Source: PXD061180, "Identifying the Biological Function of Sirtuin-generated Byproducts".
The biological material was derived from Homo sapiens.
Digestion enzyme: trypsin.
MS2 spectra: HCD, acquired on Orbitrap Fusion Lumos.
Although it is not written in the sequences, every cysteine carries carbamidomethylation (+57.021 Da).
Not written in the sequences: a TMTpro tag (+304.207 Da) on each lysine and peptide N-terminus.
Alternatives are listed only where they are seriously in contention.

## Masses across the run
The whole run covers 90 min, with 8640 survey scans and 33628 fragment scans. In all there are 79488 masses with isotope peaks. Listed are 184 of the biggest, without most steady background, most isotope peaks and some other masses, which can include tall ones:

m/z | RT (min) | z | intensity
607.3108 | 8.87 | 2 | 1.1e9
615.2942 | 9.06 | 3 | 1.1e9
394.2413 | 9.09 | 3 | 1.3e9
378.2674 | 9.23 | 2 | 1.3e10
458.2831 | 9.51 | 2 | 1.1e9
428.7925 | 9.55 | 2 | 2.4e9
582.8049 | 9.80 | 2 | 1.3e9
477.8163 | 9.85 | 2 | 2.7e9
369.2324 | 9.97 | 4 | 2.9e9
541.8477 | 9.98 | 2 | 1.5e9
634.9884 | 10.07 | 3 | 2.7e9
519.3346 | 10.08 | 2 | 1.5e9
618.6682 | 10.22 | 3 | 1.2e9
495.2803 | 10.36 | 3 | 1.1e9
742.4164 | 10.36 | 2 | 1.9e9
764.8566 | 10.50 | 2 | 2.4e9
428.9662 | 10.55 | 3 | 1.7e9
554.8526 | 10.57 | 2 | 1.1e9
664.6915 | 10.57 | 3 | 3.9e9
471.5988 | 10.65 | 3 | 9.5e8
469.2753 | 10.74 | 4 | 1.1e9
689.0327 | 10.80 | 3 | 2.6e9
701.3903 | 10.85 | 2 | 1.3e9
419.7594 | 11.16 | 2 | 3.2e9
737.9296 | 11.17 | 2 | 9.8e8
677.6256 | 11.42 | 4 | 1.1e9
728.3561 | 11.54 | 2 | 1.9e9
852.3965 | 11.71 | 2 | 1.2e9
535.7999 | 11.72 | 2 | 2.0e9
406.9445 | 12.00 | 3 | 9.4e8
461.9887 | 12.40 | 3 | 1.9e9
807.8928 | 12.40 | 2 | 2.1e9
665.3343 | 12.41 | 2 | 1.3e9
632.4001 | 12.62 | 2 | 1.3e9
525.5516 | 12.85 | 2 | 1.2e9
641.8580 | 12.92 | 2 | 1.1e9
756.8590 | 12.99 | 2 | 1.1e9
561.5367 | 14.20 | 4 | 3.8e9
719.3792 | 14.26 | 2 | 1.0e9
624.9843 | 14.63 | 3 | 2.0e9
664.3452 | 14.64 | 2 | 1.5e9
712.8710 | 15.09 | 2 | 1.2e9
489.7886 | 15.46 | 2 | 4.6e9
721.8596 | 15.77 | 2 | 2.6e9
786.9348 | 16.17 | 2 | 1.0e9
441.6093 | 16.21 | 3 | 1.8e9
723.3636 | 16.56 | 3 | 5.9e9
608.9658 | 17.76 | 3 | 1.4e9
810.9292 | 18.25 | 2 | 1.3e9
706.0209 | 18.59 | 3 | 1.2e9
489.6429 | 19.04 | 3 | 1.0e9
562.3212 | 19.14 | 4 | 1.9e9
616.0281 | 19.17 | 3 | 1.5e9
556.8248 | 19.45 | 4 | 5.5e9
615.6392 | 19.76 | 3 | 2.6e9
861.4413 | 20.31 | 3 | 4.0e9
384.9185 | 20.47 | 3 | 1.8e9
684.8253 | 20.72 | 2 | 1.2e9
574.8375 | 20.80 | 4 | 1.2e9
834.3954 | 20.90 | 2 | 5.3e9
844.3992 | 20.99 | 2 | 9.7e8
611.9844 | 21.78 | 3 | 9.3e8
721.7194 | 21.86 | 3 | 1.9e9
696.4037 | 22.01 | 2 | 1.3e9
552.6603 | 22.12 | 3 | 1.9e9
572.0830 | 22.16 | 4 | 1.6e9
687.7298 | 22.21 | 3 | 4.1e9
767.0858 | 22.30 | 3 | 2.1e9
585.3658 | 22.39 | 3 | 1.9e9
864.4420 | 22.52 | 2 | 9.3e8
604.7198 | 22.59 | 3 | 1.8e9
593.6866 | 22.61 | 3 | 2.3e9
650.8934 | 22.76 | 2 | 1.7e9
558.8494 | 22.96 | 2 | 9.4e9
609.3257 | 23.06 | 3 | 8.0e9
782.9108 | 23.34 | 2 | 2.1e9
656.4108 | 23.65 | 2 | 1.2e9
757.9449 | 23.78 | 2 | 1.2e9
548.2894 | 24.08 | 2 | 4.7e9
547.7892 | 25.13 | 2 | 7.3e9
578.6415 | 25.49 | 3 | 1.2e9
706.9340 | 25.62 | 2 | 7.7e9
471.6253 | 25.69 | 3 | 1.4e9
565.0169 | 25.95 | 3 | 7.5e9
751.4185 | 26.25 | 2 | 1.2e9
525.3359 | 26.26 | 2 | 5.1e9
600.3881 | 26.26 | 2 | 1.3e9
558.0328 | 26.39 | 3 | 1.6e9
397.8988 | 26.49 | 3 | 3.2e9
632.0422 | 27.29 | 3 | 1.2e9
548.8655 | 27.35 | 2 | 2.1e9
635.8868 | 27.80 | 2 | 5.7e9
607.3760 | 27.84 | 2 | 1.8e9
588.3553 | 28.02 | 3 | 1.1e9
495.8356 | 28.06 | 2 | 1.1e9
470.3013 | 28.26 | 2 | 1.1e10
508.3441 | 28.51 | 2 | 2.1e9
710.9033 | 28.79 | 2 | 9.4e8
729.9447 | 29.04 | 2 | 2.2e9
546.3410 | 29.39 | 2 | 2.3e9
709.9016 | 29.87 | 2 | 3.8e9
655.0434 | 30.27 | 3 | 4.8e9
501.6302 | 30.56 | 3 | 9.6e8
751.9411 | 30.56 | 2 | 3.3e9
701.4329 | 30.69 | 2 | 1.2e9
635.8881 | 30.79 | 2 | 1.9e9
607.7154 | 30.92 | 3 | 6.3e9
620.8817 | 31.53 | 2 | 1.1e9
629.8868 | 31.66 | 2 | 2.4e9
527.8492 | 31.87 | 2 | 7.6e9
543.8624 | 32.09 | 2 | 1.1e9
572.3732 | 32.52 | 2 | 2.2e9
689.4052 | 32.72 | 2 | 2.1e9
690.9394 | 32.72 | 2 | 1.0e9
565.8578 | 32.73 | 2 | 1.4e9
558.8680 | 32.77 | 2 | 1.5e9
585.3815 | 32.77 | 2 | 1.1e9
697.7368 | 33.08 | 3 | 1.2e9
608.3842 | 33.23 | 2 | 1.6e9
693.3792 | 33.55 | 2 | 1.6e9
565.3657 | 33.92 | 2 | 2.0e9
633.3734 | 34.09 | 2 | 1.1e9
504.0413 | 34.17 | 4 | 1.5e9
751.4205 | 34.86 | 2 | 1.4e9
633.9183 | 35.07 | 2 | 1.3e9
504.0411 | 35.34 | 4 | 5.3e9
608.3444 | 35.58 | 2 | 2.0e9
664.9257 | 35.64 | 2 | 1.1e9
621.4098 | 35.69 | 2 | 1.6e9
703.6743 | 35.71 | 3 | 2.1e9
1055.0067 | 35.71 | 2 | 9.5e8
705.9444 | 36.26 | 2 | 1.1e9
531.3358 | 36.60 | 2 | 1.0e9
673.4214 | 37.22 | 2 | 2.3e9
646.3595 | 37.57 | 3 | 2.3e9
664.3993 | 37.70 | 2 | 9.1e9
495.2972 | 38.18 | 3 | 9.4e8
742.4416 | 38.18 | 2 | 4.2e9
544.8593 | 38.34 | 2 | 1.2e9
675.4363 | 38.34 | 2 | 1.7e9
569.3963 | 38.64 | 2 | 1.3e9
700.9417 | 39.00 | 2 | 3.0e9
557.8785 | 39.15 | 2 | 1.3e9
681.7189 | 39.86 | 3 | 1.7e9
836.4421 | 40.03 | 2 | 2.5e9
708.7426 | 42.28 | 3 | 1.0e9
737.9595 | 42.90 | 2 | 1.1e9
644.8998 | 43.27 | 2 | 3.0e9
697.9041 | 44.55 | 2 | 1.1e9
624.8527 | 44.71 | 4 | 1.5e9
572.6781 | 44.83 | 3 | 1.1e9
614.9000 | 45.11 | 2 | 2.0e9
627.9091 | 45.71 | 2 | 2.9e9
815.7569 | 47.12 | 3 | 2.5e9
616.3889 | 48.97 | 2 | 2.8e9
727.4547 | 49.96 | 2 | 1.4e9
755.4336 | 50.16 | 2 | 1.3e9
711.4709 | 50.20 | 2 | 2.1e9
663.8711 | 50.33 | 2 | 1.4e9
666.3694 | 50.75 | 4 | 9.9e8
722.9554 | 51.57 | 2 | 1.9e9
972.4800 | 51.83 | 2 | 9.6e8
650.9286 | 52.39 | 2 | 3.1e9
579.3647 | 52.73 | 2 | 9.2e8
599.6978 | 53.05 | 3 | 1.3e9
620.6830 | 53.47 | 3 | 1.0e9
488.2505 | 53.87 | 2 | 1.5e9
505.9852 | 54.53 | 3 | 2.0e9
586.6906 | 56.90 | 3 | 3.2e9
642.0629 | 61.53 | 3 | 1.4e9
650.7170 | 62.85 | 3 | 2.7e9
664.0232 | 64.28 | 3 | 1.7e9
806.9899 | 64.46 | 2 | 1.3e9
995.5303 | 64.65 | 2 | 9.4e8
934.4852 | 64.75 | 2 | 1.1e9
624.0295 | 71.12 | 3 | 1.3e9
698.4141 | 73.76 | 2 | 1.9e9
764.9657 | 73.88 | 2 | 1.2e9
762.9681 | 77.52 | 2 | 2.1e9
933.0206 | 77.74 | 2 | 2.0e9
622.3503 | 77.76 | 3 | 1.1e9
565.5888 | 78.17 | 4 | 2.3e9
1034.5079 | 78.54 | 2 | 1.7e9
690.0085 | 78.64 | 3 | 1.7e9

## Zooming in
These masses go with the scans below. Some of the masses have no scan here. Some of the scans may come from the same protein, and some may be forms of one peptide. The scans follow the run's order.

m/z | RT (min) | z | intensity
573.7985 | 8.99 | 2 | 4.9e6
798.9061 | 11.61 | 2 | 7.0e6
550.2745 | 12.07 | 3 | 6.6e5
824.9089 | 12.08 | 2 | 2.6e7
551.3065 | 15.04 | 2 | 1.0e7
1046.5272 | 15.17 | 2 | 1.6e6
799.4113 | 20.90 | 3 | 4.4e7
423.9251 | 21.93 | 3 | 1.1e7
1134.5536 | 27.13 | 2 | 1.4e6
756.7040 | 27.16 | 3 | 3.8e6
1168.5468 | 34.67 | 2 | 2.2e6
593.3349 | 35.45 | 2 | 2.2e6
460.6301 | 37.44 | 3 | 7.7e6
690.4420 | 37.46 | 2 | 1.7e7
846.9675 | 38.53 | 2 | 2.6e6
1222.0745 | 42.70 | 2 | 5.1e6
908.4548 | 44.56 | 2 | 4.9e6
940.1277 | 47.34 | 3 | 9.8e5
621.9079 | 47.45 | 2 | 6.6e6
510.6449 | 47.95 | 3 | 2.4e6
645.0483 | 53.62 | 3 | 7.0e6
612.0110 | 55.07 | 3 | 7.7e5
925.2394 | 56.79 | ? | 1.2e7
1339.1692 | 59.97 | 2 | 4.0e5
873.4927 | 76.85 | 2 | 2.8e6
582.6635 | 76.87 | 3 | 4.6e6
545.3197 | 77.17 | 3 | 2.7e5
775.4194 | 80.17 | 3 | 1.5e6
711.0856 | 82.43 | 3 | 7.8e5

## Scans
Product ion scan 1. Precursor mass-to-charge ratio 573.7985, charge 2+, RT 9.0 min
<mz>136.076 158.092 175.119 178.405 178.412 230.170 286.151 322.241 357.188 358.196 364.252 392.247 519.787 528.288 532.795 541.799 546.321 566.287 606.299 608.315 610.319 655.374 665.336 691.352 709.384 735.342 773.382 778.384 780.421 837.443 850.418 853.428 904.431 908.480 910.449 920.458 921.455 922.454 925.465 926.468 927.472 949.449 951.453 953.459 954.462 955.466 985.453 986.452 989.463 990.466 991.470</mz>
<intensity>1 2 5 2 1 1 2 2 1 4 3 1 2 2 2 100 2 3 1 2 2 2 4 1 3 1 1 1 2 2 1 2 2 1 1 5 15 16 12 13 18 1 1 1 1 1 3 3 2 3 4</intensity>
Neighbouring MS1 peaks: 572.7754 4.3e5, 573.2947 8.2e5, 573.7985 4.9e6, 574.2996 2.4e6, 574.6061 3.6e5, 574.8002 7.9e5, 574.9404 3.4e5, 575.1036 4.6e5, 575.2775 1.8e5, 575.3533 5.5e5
Putative peptide: SM[Oxidation]AYAGAR [85%]
From: Malate dehydrogenase, mitochondrial (MDH2, P40926)
Annotation:
mz,ion
175.119,y1
608.315,y6
392.247,b1
610.319,b3
773.382,b4
158.092,y1-NH3
286.151,y3-NH3
357.188,y4-NH3
691.352,y7-CH4SO
546.321,b3-CH4SO
709.384,b4-CH4SO
780.421,b5-CH4SO
837.443,b6-CH4SO
908.480,b7-CH4SO
954.462,b7-H2O
364.252,a1
541.799,prec-CH4SO²⁺
136.076,imm(Y)
955.466,b7-H2O 13C

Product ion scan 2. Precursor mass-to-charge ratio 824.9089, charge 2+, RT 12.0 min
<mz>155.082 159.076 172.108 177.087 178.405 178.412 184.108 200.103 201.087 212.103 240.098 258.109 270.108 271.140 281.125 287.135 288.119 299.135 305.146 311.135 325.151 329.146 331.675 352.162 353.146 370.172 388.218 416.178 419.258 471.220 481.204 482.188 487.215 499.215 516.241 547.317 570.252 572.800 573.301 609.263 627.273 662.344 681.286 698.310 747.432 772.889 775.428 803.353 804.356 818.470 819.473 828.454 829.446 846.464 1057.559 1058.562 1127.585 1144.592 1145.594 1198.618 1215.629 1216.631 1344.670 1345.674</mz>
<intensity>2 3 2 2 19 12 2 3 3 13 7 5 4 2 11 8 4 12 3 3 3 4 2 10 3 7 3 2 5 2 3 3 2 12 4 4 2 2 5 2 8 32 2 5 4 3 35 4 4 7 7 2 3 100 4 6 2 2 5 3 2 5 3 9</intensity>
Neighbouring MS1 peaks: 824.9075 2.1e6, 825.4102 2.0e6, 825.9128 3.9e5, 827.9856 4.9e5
Putative peptide: NQDLAPNSAEQAS [99%]
From: Interleukin enhancer-binding factor 2 (ILF2, Q12905)
Annotation:
mz,ion
177.087,y2
305.146,y3
803.353,y8
419.258,b1
547.317,b2
662.344,b3
775.428,b4
846.464,b5
1057.559,b7
1144.592,b8
1215.629,b9
1344.670,b10
159.076,y2-H2O
287.135,y3-H2O
288.119,y3-NH3
416.178,y4-H2O
487.215,y5-H2O
828.454,b5-H2O
747.432,a4
818.470,a5
172.108,internal QA-CO
184.108,internal PN-CO
200.103,internal QA
201.087,internal AE
212.103,internal PN
240.098,internal EQ-H2O
258.109,internal EQ
281.125,internal PNS-H2O
299.135,internal PNS
311.135,internal AEQ-H2O
329.146,internal AEQ
370.172,internal APNS
499.215,internal PNSAE
627.273,internal PNSAEQ
819.473,a5 13C

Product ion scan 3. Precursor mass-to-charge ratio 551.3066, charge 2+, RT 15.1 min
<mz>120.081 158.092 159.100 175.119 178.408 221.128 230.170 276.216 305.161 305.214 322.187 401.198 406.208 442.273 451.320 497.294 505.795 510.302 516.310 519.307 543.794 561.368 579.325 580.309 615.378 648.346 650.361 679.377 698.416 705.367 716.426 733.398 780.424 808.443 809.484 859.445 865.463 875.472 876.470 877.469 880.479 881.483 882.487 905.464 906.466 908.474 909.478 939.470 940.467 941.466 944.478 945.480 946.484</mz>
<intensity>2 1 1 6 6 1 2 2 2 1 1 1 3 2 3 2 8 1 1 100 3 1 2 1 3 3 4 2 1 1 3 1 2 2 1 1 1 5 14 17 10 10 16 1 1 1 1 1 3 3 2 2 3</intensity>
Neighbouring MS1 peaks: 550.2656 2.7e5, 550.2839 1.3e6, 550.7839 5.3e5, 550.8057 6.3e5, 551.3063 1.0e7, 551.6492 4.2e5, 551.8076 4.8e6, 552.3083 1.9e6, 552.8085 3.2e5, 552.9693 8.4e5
Putative peptide: M[Oxidation]AGVTFR [90%]
From: Deoxycytidylate deaminase (DCTD, P32321)
Annotation:
mz,ion
175.119,y1
322.187,y2
579.325,y5
650.361,y6
580.309,b3
679.377,b4
780.424,b5
158.092,y1-NH3
305.161,y2-NH3
406.208,y3-NH3
516.310,b3-CH4SO
615.378,b4-CH4SO
716.426,b5-CH4SO
909.478,b6-H2O
519.307,prec-CH4SO²⁺
120.081,imm(F)
305.214,whole tag

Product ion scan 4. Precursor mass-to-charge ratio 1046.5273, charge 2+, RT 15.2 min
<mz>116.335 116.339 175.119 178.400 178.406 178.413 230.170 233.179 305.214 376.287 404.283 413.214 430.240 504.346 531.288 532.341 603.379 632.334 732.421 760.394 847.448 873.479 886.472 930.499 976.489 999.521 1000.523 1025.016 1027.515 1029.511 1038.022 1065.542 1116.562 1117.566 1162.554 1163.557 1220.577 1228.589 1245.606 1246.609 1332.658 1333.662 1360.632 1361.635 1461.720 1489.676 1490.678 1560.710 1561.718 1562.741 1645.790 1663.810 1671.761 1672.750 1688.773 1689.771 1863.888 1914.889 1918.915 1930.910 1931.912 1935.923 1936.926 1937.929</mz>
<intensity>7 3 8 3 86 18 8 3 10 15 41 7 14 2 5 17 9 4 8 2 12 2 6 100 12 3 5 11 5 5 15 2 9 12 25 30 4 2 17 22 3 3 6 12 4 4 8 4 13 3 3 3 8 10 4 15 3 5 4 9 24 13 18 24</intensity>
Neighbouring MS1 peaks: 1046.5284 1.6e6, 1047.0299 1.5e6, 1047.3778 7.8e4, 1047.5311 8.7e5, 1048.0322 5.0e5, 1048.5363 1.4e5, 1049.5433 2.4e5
Putative peptide: VQAEDEAN[Deamidated]GLQTTPASR [99%]
From: CAP-Gly domain-containing linker protein 1 (CLIP1, P30622)
Annotation:
mz,ion
175.119,y1
430.240,y4
531.288,y5
632.334,y6
760.394,y7
873.479,y8
930.499,y9
1116.562,y11
1245.606,y12
1360.632,y13
1489.676,y14
1560.710,y15
1688.773,y16
404.283,b1
532.341,b2
603.379,b3
732.421,b4
847.448,b5
976.489,b6
1162.554,b8
1332.658,b10
413.214,y4-NH3
1027.515,y10-H2O
1228.589,y12-NH3
1029.511,b7-H2O
1645.790,b13-NH3
376.287,a1
504.346,a2
1038.022,prec-NH3²⁺
305.214,whole tag
1163.557,b8 13C
1246.609,y12 13C
1333.662,b10 13C

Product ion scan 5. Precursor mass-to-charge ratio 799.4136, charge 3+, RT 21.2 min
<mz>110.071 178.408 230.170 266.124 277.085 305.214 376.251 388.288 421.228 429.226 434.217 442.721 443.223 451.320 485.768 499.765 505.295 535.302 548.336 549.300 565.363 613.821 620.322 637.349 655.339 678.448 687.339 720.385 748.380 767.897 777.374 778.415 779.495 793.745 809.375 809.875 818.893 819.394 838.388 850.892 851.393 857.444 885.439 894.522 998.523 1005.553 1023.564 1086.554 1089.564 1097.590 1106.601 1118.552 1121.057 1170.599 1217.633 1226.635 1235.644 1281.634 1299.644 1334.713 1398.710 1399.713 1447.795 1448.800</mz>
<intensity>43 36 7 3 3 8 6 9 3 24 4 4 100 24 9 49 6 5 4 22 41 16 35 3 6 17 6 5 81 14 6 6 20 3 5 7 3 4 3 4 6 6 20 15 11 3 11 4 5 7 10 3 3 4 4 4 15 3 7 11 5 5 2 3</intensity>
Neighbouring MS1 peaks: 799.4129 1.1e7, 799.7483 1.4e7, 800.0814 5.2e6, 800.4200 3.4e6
Putative peptide: AEDQHLVEM[Oxidation]EDTLNK [99%]
From: CAP-Gly domain-containing linker protein 1 (CLIP1, P30622)
Annotation:
mz,ion
451.320,y1
565.363,y2
678.448,y3
779.495,y4
894.522,y5
1023.564,y6
1170.599,y7
1299.644,y8
1398.710,y9
376.251,b1
505.295,b2
620.322,b3
748.380,b4
885.439,b5
443.223,b5²⁺
998.523,b6
499.765,b6²⁺
1097.590,b7
549.300,b7²⁺
1226.635,b8
613.821,b8²⁺
687.339,b9²⁺
809.375,b11²⁺
548.336,y2-NH3
1005.553,y6-H2O
1106.601,y7-CH4SO
1235.644,y8-CH4SO
1281.634,y8-H2O
1334.713,y9-CH4SO
1447.795,y10-CH4SO
434.217,b5-H2O²⁺
850.892,b12-H2O²⁺
720.385,a4
857.444,a5
793.745,prec-NH3³⁺
266.124,internal QH
277.085,internal EM[Oxidation]
110.071,imm(H)
305.214,whole tag
809.875,b11²⁺ 13C
851.393,b12-H2O²⁺ 13C
1399.713,y9 13C
1448.800,y10-CH4SO 13C

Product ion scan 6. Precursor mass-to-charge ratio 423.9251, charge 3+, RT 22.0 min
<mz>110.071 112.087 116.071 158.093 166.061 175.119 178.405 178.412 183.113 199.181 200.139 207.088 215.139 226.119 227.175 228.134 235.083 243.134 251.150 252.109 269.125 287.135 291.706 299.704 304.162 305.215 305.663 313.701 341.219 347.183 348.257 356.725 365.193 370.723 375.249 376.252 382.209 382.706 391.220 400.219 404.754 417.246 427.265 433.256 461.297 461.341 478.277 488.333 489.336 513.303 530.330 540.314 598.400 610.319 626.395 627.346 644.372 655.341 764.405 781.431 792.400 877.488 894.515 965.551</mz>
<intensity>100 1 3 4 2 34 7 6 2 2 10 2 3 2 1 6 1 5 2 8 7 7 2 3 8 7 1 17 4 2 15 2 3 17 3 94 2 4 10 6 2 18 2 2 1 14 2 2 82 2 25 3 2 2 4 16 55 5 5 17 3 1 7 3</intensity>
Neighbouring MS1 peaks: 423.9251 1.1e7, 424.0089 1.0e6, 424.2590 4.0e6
Putative peptide: AIHNLLER [99%]
From: Mediator of RNA polymerase II transcription subunit 13-like (MED13L, Q71F56)
Annotation:
mz,ion
175.119,y1
304.162,y2
417.246,y3
530.330,y4
644.372,y5
781.431,y6
391.220,y6²⁺
894.515,y7
376.252,b1
489.336,b2
626.395,b3
313.701,b3²⁺
370.723,b4²⁺
427.265,b5²⁺
158.093,y1-NH3
287.135,y2-NH3
400.219,y3-NH3
513.303,y4-NH3
627.346,y5-NH3
764.405,y6-NH3
382.706,y6-NH3²⁺
877.488,y7-NH3
348.257,a1
461.341,a2
598.400,a3
199.181,internal LL-CO
200.139,internal NL-CO
215.139,internal LE-CO
227.175,internal LL
228.134,internal NL
243.134,internal LE
251.150,internal IH
252.109,internal HN
341.219,internal NLL
365.193,internal IHN
478.277,internal IHNL
110.071,imm(H)
112.087,imm(R-NH3)
305.215,whole tag

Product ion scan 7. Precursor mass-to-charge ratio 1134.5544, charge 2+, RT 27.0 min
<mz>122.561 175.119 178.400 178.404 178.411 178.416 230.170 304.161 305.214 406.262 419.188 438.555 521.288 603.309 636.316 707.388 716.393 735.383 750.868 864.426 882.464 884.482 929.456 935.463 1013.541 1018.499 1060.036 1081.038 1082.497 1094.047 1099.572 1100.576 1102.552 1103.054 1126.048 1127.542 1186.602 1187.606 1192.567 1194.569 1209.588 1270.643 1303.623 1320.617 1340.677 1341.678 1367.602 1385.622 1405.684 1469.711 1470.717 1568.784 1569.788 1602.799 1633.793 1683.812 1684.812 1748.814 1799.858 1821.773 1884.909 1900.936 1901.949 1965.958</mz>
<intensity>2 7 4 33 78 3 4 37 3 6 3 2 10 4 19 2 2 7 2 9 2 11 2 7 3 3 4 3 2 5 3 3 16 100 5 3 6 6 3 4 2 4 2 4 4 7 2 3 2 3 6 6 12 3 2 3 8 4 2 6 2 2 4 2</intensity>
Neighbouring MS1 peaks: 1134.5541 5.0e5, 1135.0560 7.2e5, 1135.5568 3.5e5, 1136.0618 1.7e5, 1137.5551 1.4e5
Putative peptide: TDDVEAM[Oxidation]SSQPALALDER [99%]
From: Microtubule-associated protein 1B (MAP1B, P46821)
Annotation:
mz,ion
175.119,y1
304.161,y2
419.188,y3
603.309,y5
716.393,y6
884.482,y8
1099.572,y10
1186.602,y11
406.262,b1
521.288,b2
636.316,b3
735.383,b4
864.426,b5
935.463,b6
1082.497,b7
1340.677,y13-CH4SO
1568.784,y15-CH4SO
1683.812,y16-CH4SO
1018.499,b7-CH4SO
1192.567,b9-CH4SO
1320.617,b10-CH4SO
1367.602,b10-NH3
1900.936,b16-CH4SO
707.388,a4
1102.552,prec-CH4SO²⁺
1126.048,prec-NH3²⁺
305.214,whole tag
1100.576,y10 13C
1187.606,y11 13C
1901.949,b16-CH4SO 13C

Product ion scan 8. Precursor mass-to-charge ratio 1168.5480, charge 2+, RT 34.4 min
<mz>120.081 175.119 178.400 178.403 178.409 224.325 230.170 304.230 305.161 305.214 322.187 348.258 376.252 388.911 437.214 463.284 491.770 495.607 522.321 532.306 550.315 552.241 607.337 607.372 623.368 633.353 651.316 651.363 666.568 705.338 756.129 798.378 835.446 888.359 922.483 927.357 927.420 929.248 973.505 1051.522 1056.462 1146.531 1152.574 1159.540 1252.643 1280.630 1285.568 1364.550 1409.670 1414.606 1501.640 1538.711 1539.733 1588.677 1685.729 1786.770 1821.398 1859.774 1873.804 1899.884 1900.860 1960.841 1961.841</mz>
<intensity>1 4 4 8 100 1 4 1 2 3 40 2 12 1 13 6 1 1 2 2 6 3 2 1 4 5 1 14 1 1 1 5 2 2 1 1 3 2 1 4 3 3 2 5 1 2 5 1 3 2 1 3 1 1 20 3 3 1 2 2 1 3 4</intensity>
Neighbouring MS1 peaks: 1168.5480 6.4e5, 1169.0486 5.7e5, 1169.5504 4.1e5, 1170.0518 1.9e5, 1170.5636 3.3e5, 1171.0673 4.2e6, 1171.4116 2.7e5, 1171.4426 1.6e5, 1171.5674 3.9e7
Putative peptide: ASSTPSSETQEEFVDDFR [99%]
From: CAP-Gly domain-containing linker protein 1 (CLIP1, P30622)
Annotation:
mz,ion
175.119,y1
322.187,y2
437.214,y3
552.241,y4
798.378,y6
927.420,y7
1056.462,y8
1285.568,y10
1414.606,y11
1501.640,y12
1588.677,y13
1685.729,y14
1786.770,y15
1873.804,y16
1960.841,y17
376.252,b1
463.284,b2
550.315,b3
651.363,b4
835.446,b6
922.483,b7
1051.522,b8
1152.574,b9
1280.630,b10
1409.670,b11
1538.711,b12
1899.884,b15
305.161,y2-NH3
532.306,b3-H2O
633.353,b4-H2O
348.258,a1
522.321,a3
623.368,a4
1159.540,prec-H2O²⁺
120.081,imm(F)
305.214,whole tag
1961.841,y17 13C

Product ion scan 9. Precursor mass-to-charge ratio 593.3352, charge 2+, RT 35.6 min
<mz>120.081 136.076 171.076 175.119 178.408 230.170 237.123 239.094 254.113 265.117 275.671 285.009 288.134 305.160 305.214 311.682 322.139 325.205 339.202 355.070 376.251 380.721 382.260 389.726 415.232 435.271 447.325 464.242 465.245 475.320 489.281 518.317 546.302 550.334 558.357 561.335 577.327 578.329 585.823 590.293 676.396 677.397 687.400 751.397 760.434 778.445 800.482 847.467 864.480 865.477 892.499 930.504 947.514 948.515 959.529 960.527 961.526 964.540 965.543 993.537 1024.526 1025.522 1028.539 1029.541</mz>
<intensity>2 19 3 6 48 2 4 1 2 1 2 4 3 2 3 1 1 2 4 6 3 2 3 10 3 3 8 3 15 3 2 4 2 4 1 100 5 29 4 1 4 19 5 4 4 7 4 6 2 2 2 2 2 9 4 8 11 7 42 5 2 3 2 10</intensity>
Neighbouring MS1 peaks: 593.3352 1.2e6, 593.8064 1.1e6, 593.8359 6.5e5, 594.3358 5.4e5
Putative peptide: M[Oxidation]GLELFR [45%]
From: Cullin-4B (CUL4B, Q13620) (or a close relative), if the peptide is right
Annotation:
mz,ion
175.119,y1
435.271,y3
677.397,y5
339.202,y5²⁺
751.397,b4
864.480,b5
305.160,y2-NH3
546.302,y4-H2O
558.357,b3-CH4SO
687.400,b4-CH4SO
800.482,b5-CH4SO
993.537,b6-H2O
561.335,prec-CH4SO²⁺
120.081,imm(F)
305.214,whole tag

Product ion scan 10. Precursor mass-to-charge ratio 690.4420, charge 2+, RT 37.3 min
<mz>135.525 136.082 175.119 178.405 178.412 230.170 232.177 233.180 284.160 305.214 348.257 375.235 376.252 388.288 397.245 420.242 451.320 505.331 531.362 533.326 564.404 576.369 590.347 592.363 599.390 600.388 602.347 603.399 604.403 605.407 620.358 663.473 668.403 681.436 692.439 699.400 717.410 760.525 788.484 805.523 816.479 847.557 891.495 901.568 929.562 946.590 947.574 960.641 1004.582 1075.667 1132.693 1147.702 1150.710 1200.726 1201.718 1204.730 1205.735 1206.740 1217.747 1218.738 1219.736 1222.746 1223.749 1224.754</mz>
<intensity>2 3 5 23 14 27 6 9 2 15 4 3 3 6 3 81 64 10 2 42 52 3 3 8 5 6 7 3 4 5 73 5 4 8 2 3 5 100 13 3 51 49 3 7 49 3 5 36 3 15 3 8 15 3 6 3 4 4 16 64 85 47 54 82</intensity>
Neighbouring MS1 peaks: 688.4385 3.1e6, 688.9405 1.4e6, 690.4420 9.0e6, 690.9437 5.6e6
Putative peptide: DISPVLK [95%]; else DLSPVLK [5%]
Mass alone cannot separate the I and L versions.
From: Adenine phosphoribosyltransferase (APRT, P07741) (or a close relative)
Annotation (first sequence):
mz,ion
451.320,y1
564.404,y2
663.473,y3
760.525,y4
847.557,y5
960.641,y6
420.242,b1
533.326,b2
620.358,b3
717.410,b4
816.479,b5
929.562,b6
602.347,b3-H2O
699.400,b4-H2O
505.331,a2
592.363,a3
788.484,a5
901.568,a6
681.436,prec-H2O²⁺
284.160,internal SPV
397.245,internal ISPV
305.214,whole tag

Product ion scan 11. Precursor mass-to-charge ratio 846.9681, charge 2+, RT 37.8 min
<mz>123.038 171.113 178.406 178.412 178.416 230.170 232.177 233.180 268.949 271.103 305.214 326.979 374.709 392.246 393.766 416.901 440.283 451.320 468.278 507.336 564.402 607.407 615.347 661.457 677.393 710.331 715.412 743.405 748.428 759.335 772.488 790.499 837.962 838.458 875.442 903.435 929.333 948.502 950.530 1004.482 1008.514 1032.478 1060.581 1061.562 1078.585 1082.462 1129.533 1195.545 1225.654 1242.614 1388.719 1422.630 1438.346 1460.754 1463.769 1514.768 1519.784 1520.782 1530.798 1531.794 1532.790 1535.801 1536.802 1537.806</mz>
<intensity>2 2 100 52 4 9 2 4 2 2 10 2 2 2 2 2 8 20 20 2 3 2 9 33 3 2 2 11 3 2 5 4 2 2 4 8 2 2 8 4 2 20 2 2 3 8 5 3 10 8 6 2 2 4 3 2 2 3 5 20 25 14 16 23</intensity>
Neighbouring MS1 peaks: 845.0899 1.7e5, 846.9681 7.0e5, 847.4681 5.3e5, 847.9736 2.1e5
Putative peptide: YFQCEPLK [99%]
From: CAP-Gly domain-containing linker protein 1 (CLIP1, P30622)
Annotation:
mz,ion
451.320,y1
564.402,y2
661.457,y3
790.499,y4
950.530,y5
1078.585,y6
1225.654,y7
468.278,b1
615.347,b2
743.405,b3
903.435,b4
1032.478,b5
1129.533,b6
1242.614,b7
772.488,y4-H2O
1060.581,y6-H2O
1061.562,y6-NH3
440.283,a1
715.412,a3
875.442,a4
1004.482,a5
837.962,prec-H2O²⁺
838.458,prec-NH3²⁺
305.214,whole tag

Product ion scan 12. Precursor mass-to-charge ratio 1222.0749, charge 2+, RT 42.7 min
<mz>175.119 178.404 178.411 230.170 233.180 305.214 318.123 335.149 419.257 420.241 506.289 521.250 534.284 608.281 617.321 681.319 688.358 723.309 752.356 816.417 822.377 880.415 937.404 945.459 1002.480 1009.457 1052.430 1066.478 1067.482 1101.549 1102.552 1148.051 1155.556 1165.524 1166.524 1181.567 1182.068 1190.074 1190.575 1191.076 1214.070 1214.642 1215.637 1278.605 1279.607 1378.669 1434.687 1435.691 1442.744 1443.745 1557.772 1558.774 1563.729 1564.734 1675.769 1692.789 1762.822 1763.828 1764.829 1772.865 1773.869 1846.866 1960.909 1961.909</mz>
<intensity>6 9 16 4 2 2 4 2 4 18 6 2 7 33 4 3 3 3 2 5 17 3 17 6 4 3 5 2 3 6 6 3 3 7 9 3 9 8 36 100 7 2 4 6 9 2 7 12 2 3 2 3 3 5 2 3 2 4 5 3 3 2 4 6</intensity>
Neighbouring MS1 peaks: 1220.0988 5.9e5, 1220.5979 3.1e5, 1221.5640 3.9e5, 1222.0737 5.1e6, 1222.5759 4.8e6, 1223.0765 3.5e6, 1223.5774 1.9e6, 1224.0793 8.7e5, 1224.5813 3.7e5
Putative peptide: DNM[Oxidation]AQEGVILDDVDSSVCR [99%]
From: N-terminal Xaa-Pro-Lys N-methyltransferase 1 (NTMT1, Q9BV86)
Annotation:
mz,ion
175.119,y1
335.149,y2
521.250,y4
608.281,y5
723.309,y6
822.377,y7
937.404,y8
1052.430,y9
1165.524,y10
1278.605,y11
1434.687,y13
1563.729,y14
1762.822,y16
420.241,b1
534.284,b2
681.319,b3
752.356,b4
880.415,b5
1009.457,b6
1066.478,b7
318.123,y2-NH3
617.321,b3-CH4SO
688.358,b4-CH4SO
816.417,b5-CH4SO
945.459,b6-CH4SO
1002.480,b7-CH4SO
1101.549,b8-CH4SO
1442.744,b11-CH4SO
1557.772,b12-CH4SO
506.289,a2
1190.074,prec-CH4SO²⁺
305.214,whole tag
1102.552,b8-CH4SO 13C
1166.524,y10 13C
1443.745,b11-CH4SO 13C
1558.774,b12-CH4SO 13C
1564.734,y14 13C
1763.828,y16 13C
1764.829,y16 13C2

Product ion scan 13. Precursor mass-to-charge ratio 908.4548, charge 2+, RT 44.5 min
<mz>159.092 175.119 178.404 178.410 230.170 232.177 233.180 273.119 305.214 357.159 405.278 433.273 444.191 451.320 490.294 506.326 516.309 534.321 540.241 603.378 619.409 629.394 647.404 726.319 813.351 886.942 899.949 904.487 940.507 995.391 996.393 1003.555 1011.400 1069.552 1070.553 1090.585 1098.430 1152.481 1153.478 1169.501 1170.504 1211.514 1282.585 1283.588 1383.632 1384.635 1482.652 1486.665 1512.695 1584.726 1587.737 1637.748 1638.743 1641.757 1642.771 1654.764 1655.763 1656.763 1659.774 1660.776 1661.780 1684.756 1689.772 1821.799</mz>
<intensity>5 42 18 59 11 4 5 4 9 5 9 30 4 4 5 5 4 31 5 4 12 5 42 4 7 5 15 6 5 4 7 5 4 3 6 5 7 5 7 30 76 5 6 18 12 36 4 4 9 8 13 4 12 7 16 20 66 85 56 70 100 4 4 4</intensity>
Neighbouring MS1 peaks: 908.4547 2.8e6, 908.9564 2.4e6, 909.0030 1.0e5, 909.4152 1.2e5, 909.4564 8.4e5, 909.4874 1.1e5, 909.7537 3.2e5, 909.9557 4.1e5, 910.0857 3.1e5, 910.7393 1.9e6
Putative peptide: QTLPCVSWSYDR [99%]
From: Mediator of RNA polymerase II transcription subunit 13-like (MED13L, Q71F56)
Annotation:
mz,ion
175.119,y1
540.241,y4
726.319,y5
813.351,y6
1169.501,y9
1282.585,y10
1383.632,y11
433.273,b1
534.321,b2
647.404,b3
904.487,b5
1003.555,b6
1090.585,b7
273.119,y2-NH3
1152.481,y9-NH3
516.309,b2-H2O
629.394,b3-H2O
405.278,a1
506.326,a2
619.409,a3
357.159,internal PCV
444.191,internal PCVS
159.092,imm(W)
305.214,whole tag
1153.478,y9-NH3 13C

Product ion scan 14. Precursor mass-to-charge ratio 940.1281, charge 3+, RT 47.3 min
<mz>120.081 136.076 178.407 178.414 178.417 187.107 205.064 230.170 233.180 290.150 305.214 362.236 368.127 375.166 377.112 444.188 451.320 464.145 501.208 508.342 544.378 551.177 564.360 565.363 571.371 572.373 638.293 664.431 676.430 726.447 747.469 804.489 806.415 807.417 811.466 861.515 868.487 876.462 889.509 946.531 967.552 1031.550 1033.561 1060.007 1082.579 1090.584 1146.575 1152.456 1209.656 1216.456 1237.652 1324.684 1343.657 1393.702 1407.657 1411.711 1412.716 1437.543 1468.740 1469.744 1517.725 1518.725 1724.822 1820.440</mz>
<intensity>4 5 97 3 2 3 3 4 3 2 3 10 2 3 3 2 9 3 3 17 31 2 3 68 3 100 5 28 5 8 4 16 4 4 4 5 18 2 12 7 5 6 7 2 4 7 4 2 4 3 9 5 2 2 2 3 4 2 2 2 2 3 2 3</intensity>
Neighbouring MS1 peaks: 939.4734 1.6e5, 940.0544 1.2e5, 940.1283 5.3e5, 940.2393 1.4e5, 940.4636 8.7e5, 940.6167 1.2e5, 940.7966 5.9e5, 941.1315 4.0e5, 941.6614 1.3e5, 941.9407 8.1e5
Putative peptide: GPIPGYGSGFSSGGM[Oxidation]DYGM[Oxidation]VGGK [99%]
From: Trinucleotide repeat-containing gene 6B protein (TNRC6B, Q9UPQ9)
Annotation:
mz,ion
451.320,y1
508.342,y2
565.363,y3
664.431,y4
811.466,y5
868.487,y6
1031.550,y7
1146.575,y8
1407.657,y11
362.236,b1
572.373,b3
726.447,b5
889.509,b6
946.531,b7
1033.561,b8
1090.584,b9
1237.652,b10
1324.684,b11
1411.711,b12
1468.740,b13
747.469,y5-CH4SO
804.489,y6-CH4SO
967.552,y7-CH4SO
1082.579,y8-CH4SO
1343.657,y11-CH4SO
1517.725,y13-CH4SO
1393.702,b12-H2O
544.378,a3
861.515,a6
1209.656,a10
205.064,internal GM[Oxidation]
368.127,internal YGM[Oxidation]
375.166,internal PGYG
377.112,internal GGM[Oxidation]D
120.081,imm(F)
136.076,imm(Y)
305.214,whole tag
1412.716,b12 13C
1469.744,b13 13C
1518.725,y13-CH4SO 13C

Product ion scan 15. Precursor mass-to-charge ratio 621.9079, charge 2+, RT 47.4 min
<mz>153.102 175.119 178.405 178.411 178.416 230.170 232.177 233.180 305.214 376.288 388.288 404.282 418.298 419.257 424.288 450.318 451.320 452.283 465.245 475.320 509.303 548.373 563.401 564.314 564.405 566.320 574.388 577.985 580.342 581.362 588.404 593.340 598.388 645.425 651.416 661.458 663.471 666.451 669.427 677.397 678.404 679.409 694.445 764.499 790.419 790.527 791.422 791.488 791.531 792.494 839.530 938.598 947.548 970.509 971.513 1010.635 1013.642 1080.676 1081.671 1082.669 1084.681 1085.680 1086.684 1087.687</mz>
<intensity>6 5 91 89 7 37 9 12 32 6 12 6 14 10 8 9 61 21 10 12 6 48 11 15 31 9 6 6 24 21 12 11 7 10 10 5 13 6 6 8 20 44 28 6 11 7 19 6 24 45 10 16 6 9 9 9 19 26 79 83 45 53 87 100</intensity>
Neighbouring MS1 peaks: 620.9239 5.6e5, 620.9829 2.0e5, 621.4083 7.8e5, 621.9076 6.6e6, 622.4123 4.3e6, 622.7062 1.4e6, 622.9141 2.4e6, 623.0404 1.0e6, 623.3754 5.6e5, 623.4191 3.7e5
Putative peptide: unknown

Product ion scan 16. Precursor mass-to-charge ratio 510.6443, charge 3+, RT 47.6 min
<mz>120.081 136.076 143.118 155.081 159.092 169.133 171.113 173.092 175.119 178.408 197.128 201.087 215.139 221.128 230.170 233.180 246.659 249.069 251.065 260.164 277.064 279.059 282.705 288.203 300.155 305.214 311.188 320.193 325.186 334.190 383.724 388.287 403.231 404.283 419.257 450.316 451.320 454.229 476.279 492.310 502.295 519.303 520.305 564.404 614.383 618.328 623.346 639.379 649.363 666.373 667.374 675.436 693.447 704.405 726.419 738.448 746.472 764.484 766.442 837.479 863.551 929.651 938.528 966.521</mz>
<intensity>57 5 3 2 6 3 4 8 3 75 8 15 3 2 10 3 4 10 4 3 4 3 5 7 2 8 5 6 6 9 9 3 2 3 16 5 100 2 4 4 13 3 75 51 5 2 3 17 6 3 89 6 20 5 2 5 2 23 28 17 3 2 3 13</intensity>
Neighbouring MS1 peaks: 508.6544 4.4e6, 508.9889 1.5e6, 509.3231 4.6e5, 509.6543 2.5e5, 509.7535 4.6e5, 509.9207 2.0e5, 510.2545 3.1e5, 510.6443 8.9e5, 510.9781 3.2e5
Putative peptide: NTFVAELK [99%]
From: Malate dehydrogenase, mitochondrial (MDH2, P40926)
Annotation:
mz,ion
451.320,y1
564.404,y2
282.705,y2²⁺
693.447,y3
764.484,y4
863.551,y5
419.257,b1
520.305,b2
667.374,b3
766.442,b4
837.479,b5
966.521,b6
675.436,y3-H2O
746.472,y4-H2O
502.295,b2-H2O
649.363,b3-H2O
492.310,a2
639.379,a3
738.448,a4
938.528,a6
143.118,internal VA-CO
171.113,internal VA
173.092,internal AE-CO
201.087,internal AE
300.155,internal VAE
120.081,imm(F)
305.214,whole tag

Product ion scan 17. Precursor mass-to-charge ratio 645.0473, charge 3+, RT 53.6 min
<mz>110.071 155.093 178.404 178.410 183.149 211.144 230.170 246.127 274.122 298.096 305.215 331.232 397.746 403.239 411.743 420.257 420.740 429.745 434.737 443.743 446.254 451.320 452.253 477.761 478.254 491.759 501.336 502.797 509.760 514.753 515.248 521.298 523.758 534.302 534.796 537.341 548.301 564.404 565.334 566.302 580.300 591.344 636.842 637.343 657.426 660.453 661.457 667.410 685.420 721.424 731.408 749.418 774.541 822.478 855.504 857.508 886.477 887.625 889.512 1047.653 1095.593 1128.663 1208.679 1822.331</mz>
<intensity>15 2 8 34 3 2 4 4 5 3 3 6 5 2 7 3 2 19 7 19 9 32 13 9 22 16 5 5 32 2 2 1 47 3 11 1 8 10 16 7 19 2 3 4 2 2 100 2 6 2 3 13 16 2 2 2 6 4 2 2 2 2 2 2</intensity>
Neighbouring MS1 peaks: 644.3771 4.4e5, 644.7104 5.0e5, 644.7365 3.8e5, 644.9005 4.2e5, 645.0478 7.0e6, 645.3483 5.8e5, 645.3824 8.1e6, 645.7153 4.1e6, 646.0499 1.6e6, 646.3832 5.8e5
Putative peptide: M[Oxidation]LPSHCLLPLK [99%]
From: Mediator of RNA polymerase II transcription subunit 13-like (MED13L, Q71F56)
Annotation:
mz,ion
451.320,y1
564.404,y2
661.457,y3
331.232,y3²⁺
774.541,y4
887.625,y5
1047.653,y6
452.253,b1
565.334,b2
749.418,b4
886.477,b5
443.743,b5²⁺
523.758,b6²⁺
580.300,b7²⁺
636.842,b8²⁺
501.336,b2-CH4SO
685.420,b4-CH4SO
731.408,b4-H2O
822.478,b5-CH4SO
434.737,b5-H2O²⁺
514.753,b6-H2O²⁺
1095.593,b7-CH4SO
1208.679,b8-CH4SO
537.341,a2
721.424,a4
183.149,internal LP-CO
211.144,internal LP
246.127,internal CL-CO
274.122,internal CL
298.096,internal HC
110.071,imm(H)
305.215,whole tag
637.343,b8²⁺ 13C

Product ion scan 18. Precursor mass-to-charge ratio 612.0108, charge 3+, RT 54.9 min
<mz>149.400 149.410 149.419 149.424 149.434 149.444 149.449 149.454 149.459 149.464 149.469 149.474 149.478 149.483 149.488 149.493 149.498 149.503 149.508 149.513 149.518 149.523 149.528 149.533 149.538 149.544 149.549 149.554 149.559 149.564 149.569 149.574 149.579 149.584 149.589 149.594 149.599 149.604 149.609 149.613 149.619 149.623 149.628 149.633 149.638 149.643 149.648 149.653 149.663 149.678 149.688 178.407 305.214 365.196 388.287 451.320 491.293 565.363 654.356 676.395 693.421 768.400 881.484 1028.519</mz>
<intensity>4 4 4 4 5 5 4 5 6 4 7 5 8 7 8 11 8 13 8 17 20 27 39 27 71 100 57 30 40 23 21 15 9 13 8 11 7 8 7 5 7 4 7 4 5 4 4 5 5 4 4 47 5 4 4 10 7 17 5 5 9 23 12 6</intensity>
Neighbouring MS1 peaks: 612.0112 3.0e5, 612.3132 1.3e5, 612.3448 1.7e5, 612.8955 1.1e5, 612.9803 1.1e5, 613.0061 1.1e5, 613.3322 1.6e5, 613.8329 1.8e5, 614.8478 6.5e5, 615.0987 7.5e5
Putative peptide: WYNLM[Oxidation]IQNK [90%]
From: Succinate-semialdehyde dehydrogenase, mitochondrial (ALDH5A1, P51649)
Annotation:
mz,ion
451.320,y1
565.363,y2
693.421,y3
491.293,b1
654.356,b2
768.400,b3
881.484,b4
1028.519,b5
676.395,y3-NH3
305.214,whole tag

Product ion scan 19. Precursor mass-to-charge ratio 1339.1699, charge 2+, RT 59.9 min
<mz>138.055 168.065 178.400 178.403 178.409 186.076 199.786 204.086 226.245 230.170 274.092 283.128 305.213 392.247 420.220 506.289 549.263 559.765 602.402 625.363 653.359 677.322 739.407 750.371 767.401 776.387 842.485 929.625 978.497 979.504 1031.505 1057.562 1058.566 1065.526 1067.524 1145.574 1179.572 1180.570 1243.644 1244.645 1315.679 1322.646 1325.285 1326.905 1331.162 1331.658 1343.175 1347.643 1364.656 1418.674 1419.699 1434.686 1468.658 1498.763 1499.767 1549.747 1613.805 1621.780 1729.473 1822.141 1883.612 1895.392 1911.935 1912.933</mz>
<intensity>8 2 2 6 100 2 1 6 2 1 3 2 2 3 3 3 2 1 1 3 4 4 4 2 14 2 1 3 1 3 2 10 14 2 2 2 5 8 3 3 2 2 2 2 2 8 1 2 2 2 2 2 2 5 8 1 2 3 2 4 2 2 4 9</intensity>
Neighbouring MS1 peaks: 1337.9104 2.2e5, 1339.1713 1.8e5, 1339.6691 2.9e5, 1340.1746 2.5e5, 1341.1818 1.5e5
Putative peptide: SNFNPNSNPSAWPALVQEGTSR [99%]
From: Trinucleotide repeat-containing gene 6B protein (TNRC6B, Q9UPQ9)
Annotation:
mz,ion
420.220,y4
549.263,y5
677.322,y6
776.387,y7
1057.562,y10
1243.644,y11
1498.763,y14
392.247,b1
506.289,b2
653.359,b3
767.401,b4
978.497,b6
1065.526,b7
1179.572,b8
1434.686,b11
750.371,b4-NH3
625.363,a3
739.407,a4
305.213,whole tag
1244.645,y11 13C
1499.767,y14 13C

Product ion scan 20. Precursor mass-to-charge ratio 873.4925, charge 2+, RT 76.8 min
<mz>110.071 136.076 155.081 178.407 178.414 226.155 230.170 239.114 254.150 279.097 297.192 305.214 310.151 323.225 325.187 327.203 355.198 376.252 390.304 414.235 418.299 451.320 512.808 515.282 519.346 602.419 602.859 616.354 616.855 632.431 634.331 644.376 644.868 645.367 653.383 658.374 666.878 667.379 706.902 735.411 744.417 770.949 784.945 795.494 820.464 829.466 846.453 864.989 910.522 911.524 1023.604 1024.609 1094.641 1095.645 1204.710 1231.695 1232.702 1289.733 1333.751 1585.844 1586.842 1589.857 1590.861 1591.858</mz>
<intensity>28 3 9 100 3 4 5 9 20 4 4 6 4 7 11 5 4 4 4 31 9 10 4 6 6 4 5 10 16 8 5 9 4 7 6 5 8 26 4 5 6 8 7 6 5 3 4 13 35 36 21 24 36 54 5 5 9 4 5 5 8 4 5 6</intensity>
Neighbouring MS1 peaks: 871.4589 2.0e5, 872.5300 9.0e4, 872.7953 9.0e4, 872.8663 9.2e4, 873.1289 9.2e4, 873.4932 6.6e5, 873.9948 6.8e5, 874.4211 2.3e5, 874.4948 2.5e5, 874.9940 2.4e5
Putative peptide: LTLYDIAHTPGVAA [99%]
From: Malate dehydrogenase, mitochondrial (MDH2, P40926)
Annotation:
mz,ion
414.235,y5
515.282,y6
418.299,b1
519.346,b2
632.431,b3
795.494,b4
910.522,b5
1023.604,b6
1094.641,b7
1231.695,b8
616.354,b8²⁺
666.878,b9²⁺
634.331,y7-H2O
390.304,a1
254.150,internal PGV
310.151,internal AHT
325.187,internal PGVA
355.198,internal TPGV
110.071,imm(H)
136.076,imm(Y)
305.214,whole tag
616.855,b8²⁺ 13C
911.524,b5 13C
1024.609,b6 13C

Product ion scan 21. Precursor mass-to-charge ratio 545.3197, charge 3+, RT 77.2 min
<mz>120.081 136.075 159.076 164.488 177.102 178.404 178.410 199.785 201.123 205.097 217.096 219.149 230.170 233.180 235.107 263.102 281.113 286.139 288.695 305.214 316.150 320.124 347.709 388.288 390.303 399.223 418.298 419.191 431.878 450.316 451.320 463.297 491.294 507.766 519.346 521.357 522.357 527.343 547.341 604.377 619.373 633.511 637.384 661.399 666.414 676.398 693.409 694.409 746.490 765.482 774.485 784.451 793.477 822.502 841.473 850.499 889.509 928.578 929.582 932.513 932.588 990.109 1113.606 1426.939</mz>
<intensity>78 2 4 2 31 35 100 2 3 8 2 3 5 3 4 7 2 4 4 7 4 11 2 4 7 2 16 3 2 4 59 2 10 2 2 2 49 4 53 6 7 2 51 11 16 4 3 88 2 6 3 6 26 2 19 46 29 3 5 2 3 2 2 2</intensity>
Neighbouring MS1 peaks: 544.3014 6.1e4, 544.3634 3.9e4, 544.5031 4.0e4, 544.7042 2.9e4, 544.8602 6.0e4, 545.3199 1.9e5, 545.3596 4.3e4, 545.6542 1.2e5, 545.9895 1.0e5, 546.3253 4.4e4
Putative peptide: LEFVGFDAK [99%]
From: Cullin-4B (CUL4B, Q13620)
Annotation:
mz,ion
451.320,y1
522.357,y2
637.384,y3
784.451,y4
841.473,y5
418.298,b1
547.341,b2
694.409,b3
793.477,b4
850.499,b5
619.373,y3-H2O
676.398,b3-H2O
390.303,a1
519.346,a2
666.414,a3
765.482,a4
822.502,a5
177.102,internal GF-CO
205.097,internal GF
235.107,internal FD-CO
263.102,internal FD
320.124,internal GFD
419.191,internal VGFD
120.081,imm(F)
305.214,whole tag

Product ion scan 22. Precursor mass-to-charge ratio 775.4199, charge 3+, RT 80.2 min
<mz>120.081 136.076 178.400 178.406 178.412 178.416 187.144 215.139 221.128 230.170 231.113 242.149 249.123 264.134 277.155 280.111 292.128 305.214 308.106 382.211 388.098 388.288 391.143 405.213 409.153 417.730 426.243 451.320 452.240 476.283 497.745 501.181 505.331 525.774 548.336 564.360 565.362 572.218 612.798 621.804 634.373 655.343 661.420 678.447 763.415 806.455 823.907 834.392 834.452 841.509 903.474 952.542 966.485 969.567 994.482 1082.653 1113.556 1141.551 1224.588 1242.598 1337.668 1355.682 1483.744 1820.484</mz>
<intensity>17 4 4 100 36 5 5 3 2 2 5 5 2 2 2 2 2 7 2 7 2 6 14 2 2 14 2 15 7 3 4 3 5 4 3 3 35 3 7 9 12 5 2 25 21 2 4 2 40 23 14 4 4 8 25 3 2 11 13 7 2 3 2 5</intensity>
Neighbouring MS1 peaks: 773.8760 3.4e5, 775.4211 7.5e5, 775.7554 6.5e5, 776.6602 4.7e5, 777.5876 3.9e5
Putative peptide: SIEEACFTLQYLNK [99%]
From: Microtubule-associated protein 1B (MAP1B, P46821)
Annotation:
mz,ion
451.320,y1
565.362,y2
678.447,y3
841.509,y4
969.567,y5
1082.653,y6
505.331,b2
634.373,b3
763.415,b4
834.452,b5
994.482,b6
1141.551,b7
1242.598,b8
1355.682,b9
1483.744,b10
548.336,y2-NH3
661.420,y3-NH3
952.542,y5-NH3
1224.588,b8-H2O
1337.668,b9-H2O
806.455,a5
966.485,a6
1113.556,a7
187.144,internal TL-CO
215.139,internal TL
221.128,internal FT-CO
231.113,internal FT-H2O
242.149,internal LQ
249.123,internal FT
264.134,internal QY-CO
277.155,internal YL
280.111,internal CF-CO
292.128,internal QY
308.106,internal CF
391.143,internal CFT-H2O
405.213,internal LQY
409.153,internal CFT
120.081,imm(F)
136.076,imm(Y)
305.214,whole tag

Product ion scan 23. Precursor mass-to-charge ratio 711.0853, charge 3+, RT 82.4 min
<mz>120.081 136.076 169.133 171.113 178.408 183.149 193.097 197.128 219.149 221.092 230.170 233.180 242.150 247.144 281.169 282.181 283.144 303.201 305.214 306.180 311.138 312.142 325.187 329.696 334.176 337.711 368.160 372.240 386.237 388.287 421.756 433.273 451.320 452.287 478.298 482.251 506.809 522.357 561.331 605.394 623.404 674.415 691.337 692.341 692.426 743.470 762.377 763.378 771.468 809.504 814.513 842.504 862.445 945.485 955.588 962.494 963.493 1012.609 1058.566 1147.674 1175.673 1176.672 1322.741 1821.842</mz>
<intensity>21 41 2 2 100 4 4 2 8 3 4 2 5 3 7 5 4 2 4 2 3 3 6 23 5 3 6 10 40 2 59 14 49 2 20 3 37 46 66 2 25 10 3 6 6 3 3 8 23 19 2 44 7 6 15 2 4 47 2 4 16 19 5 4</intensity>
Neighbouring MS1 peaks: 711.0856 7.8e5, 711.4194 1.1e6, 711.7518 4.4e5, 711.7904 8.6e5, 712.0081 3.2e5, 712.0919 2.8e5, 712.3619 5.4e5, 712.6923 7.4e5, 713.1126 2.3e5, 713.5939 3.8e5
Putative peptide: QQPLALGYFVSTAK [99%]
From: Mediator of RNA polymerase II transcription subunit 13-like (MED13L, Q71F56) (or a close relative)
Annotation:
mz,ion
451.320,y1
522.357,y2
623.404,y3
809.504,y5
433.273,b1
561.331,b2
771.468,b4
842.504,b5
955.588,b6
1012.609,b7
1175.673,b8
1322.741,b9
605.394,y3-H2O
303.201,y3-H2O²⁺
692.426,y4-H2O
743.470,a4
814.513,a5
1147.674,a8
171.113,internal LG
193.097,internal GY-CO
219.149,internal FV-CO
221.092,internal GY
242.150,internal ALG
247.144,internal FV
282.181,internal PLA
283.144,internal YF-CO
311.138,internal YF
334.176,internal LGY
368.160,internal GYF
452.287,internal PLALG
120.081,imm(F)
136.076,imm(Y)
305.214,whole tag
1176.672,b8 13C

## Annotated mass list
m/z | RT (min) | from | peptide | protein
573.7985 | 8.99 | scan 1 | SM[Oxidation]AYAGAR | MDH2
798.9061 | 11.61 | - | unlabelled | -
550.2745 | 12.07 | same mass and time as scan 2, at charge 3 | NQDLAPNSAEQAS | ILF2
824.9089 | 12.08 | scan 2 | NQDLAPNSAEQAS | ILF2
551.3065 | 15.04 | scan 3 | M[Oxidation]AGVTFR | DCTD
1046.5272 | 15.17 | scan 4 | VQAEDEAN[Deamidated]GLQTTPASR | CLIP1
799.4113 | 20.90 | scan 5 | AEDQHLVEM[Oxidation]EDTLNK | CLIP1
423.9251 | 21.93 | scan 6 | AIHNLLER | MED13L
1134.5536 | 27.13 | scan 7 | TDDVEAM[Oxidation]SSQPALALDER | MAP1B
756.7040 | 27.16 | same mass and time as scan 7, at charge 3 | TDDVEAM[Oxidation]SSQPALALDER | MAP1B
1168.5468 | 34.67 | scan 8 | ASSTPSSETQEEFVDDFR | CLIP1
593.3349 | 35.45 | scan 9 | M[Oxidation]GLELFR (only a guess) | CUL4B (or a close relative), if the peptide is right
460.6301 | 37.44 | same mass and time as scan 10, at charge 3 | DISPVLK | APRT (or a close relative)
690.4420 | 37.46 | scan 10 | DISPVLK | APRT (or a close relative)
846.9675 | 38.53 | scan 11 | YFQCEPLK | CLIP1
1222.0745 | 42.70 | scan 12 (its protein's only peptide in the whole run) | DNM[Oxidation]AQEGVILDDVDSSVCR | NTMT1 (rests on one peptide)
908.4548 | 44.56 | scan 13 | QTLPCVSWSYDR | MED13L
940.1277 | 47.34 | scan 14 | GPIPGYGSGFSSGGM[Oxidation]DYGM[Oxidation]VGGK | TNRC6B
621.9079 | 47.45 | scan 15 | unlabelled | -
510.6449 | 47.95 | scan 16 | NTFVAELK | MDH2
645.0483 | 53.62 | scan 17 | M[Oxidation]LPSHCLLPLK | MED13L
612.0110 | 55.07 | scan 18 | WYNLM[Oxidation]IQNK | ALDH5A1
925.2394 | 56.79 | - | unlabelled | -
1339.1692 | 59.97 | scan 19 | SNFNPNSNPSAWPALVQEGTSR | TNRC6B
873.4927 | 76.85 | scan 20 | LTLYDIAHTPGVAA | MDH2
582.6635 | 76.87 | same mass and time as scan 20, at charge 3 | LTLYDIAHTPGVAA | MDH2
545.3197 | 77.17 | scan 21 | LEFVGFDAK | CUL4B
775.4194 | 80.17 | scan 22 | SIEEACFTLQYLNK | MAP1B
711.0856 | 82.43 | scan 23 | QQPLALGYFVSTAK | MED13L (or a close relative)

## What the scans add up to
- Scans 1, 16 and 20: 3 peptides of Malate dehydrogenase, mitochondrial (MDH2, P40926). These scans cover residues 53-66, 178-185 and 250-257 of its 338 residues.
- Scans 4, 5, 8 and 11: 4 peptides of CAP-Gly domain-containing linker protein 1 (CLIP1, P30622). These scans cover residues 42-59, 108-115, 128-144 and 720-734 of its 1438 residues.
- Scans 6, 13, 17 and 23: 4 peptides of Mediator of RNA polymerase II transcription subunit 13-like (MED13L, Q71F56). These scans cover residues 125-132, 955-965, 1252-1263 and 2092-2105 of its 2210 residues. 1 of the peptides could also come from a close relative.
- Scans 7 and 22: 2 peptides of Microtubule-associated protein 1B (MAP1B, P46821). These scans cover residues 377-390 and 1478-1495 of its 2468 residues.
- Scans 14 and 19: 2 peptides of Trinucleotide repeat-containing gene 6B protein (TNRC6B, Q9UPQ9). These scans cover residues 300-321 and 1366-1388 of its 1833 residues.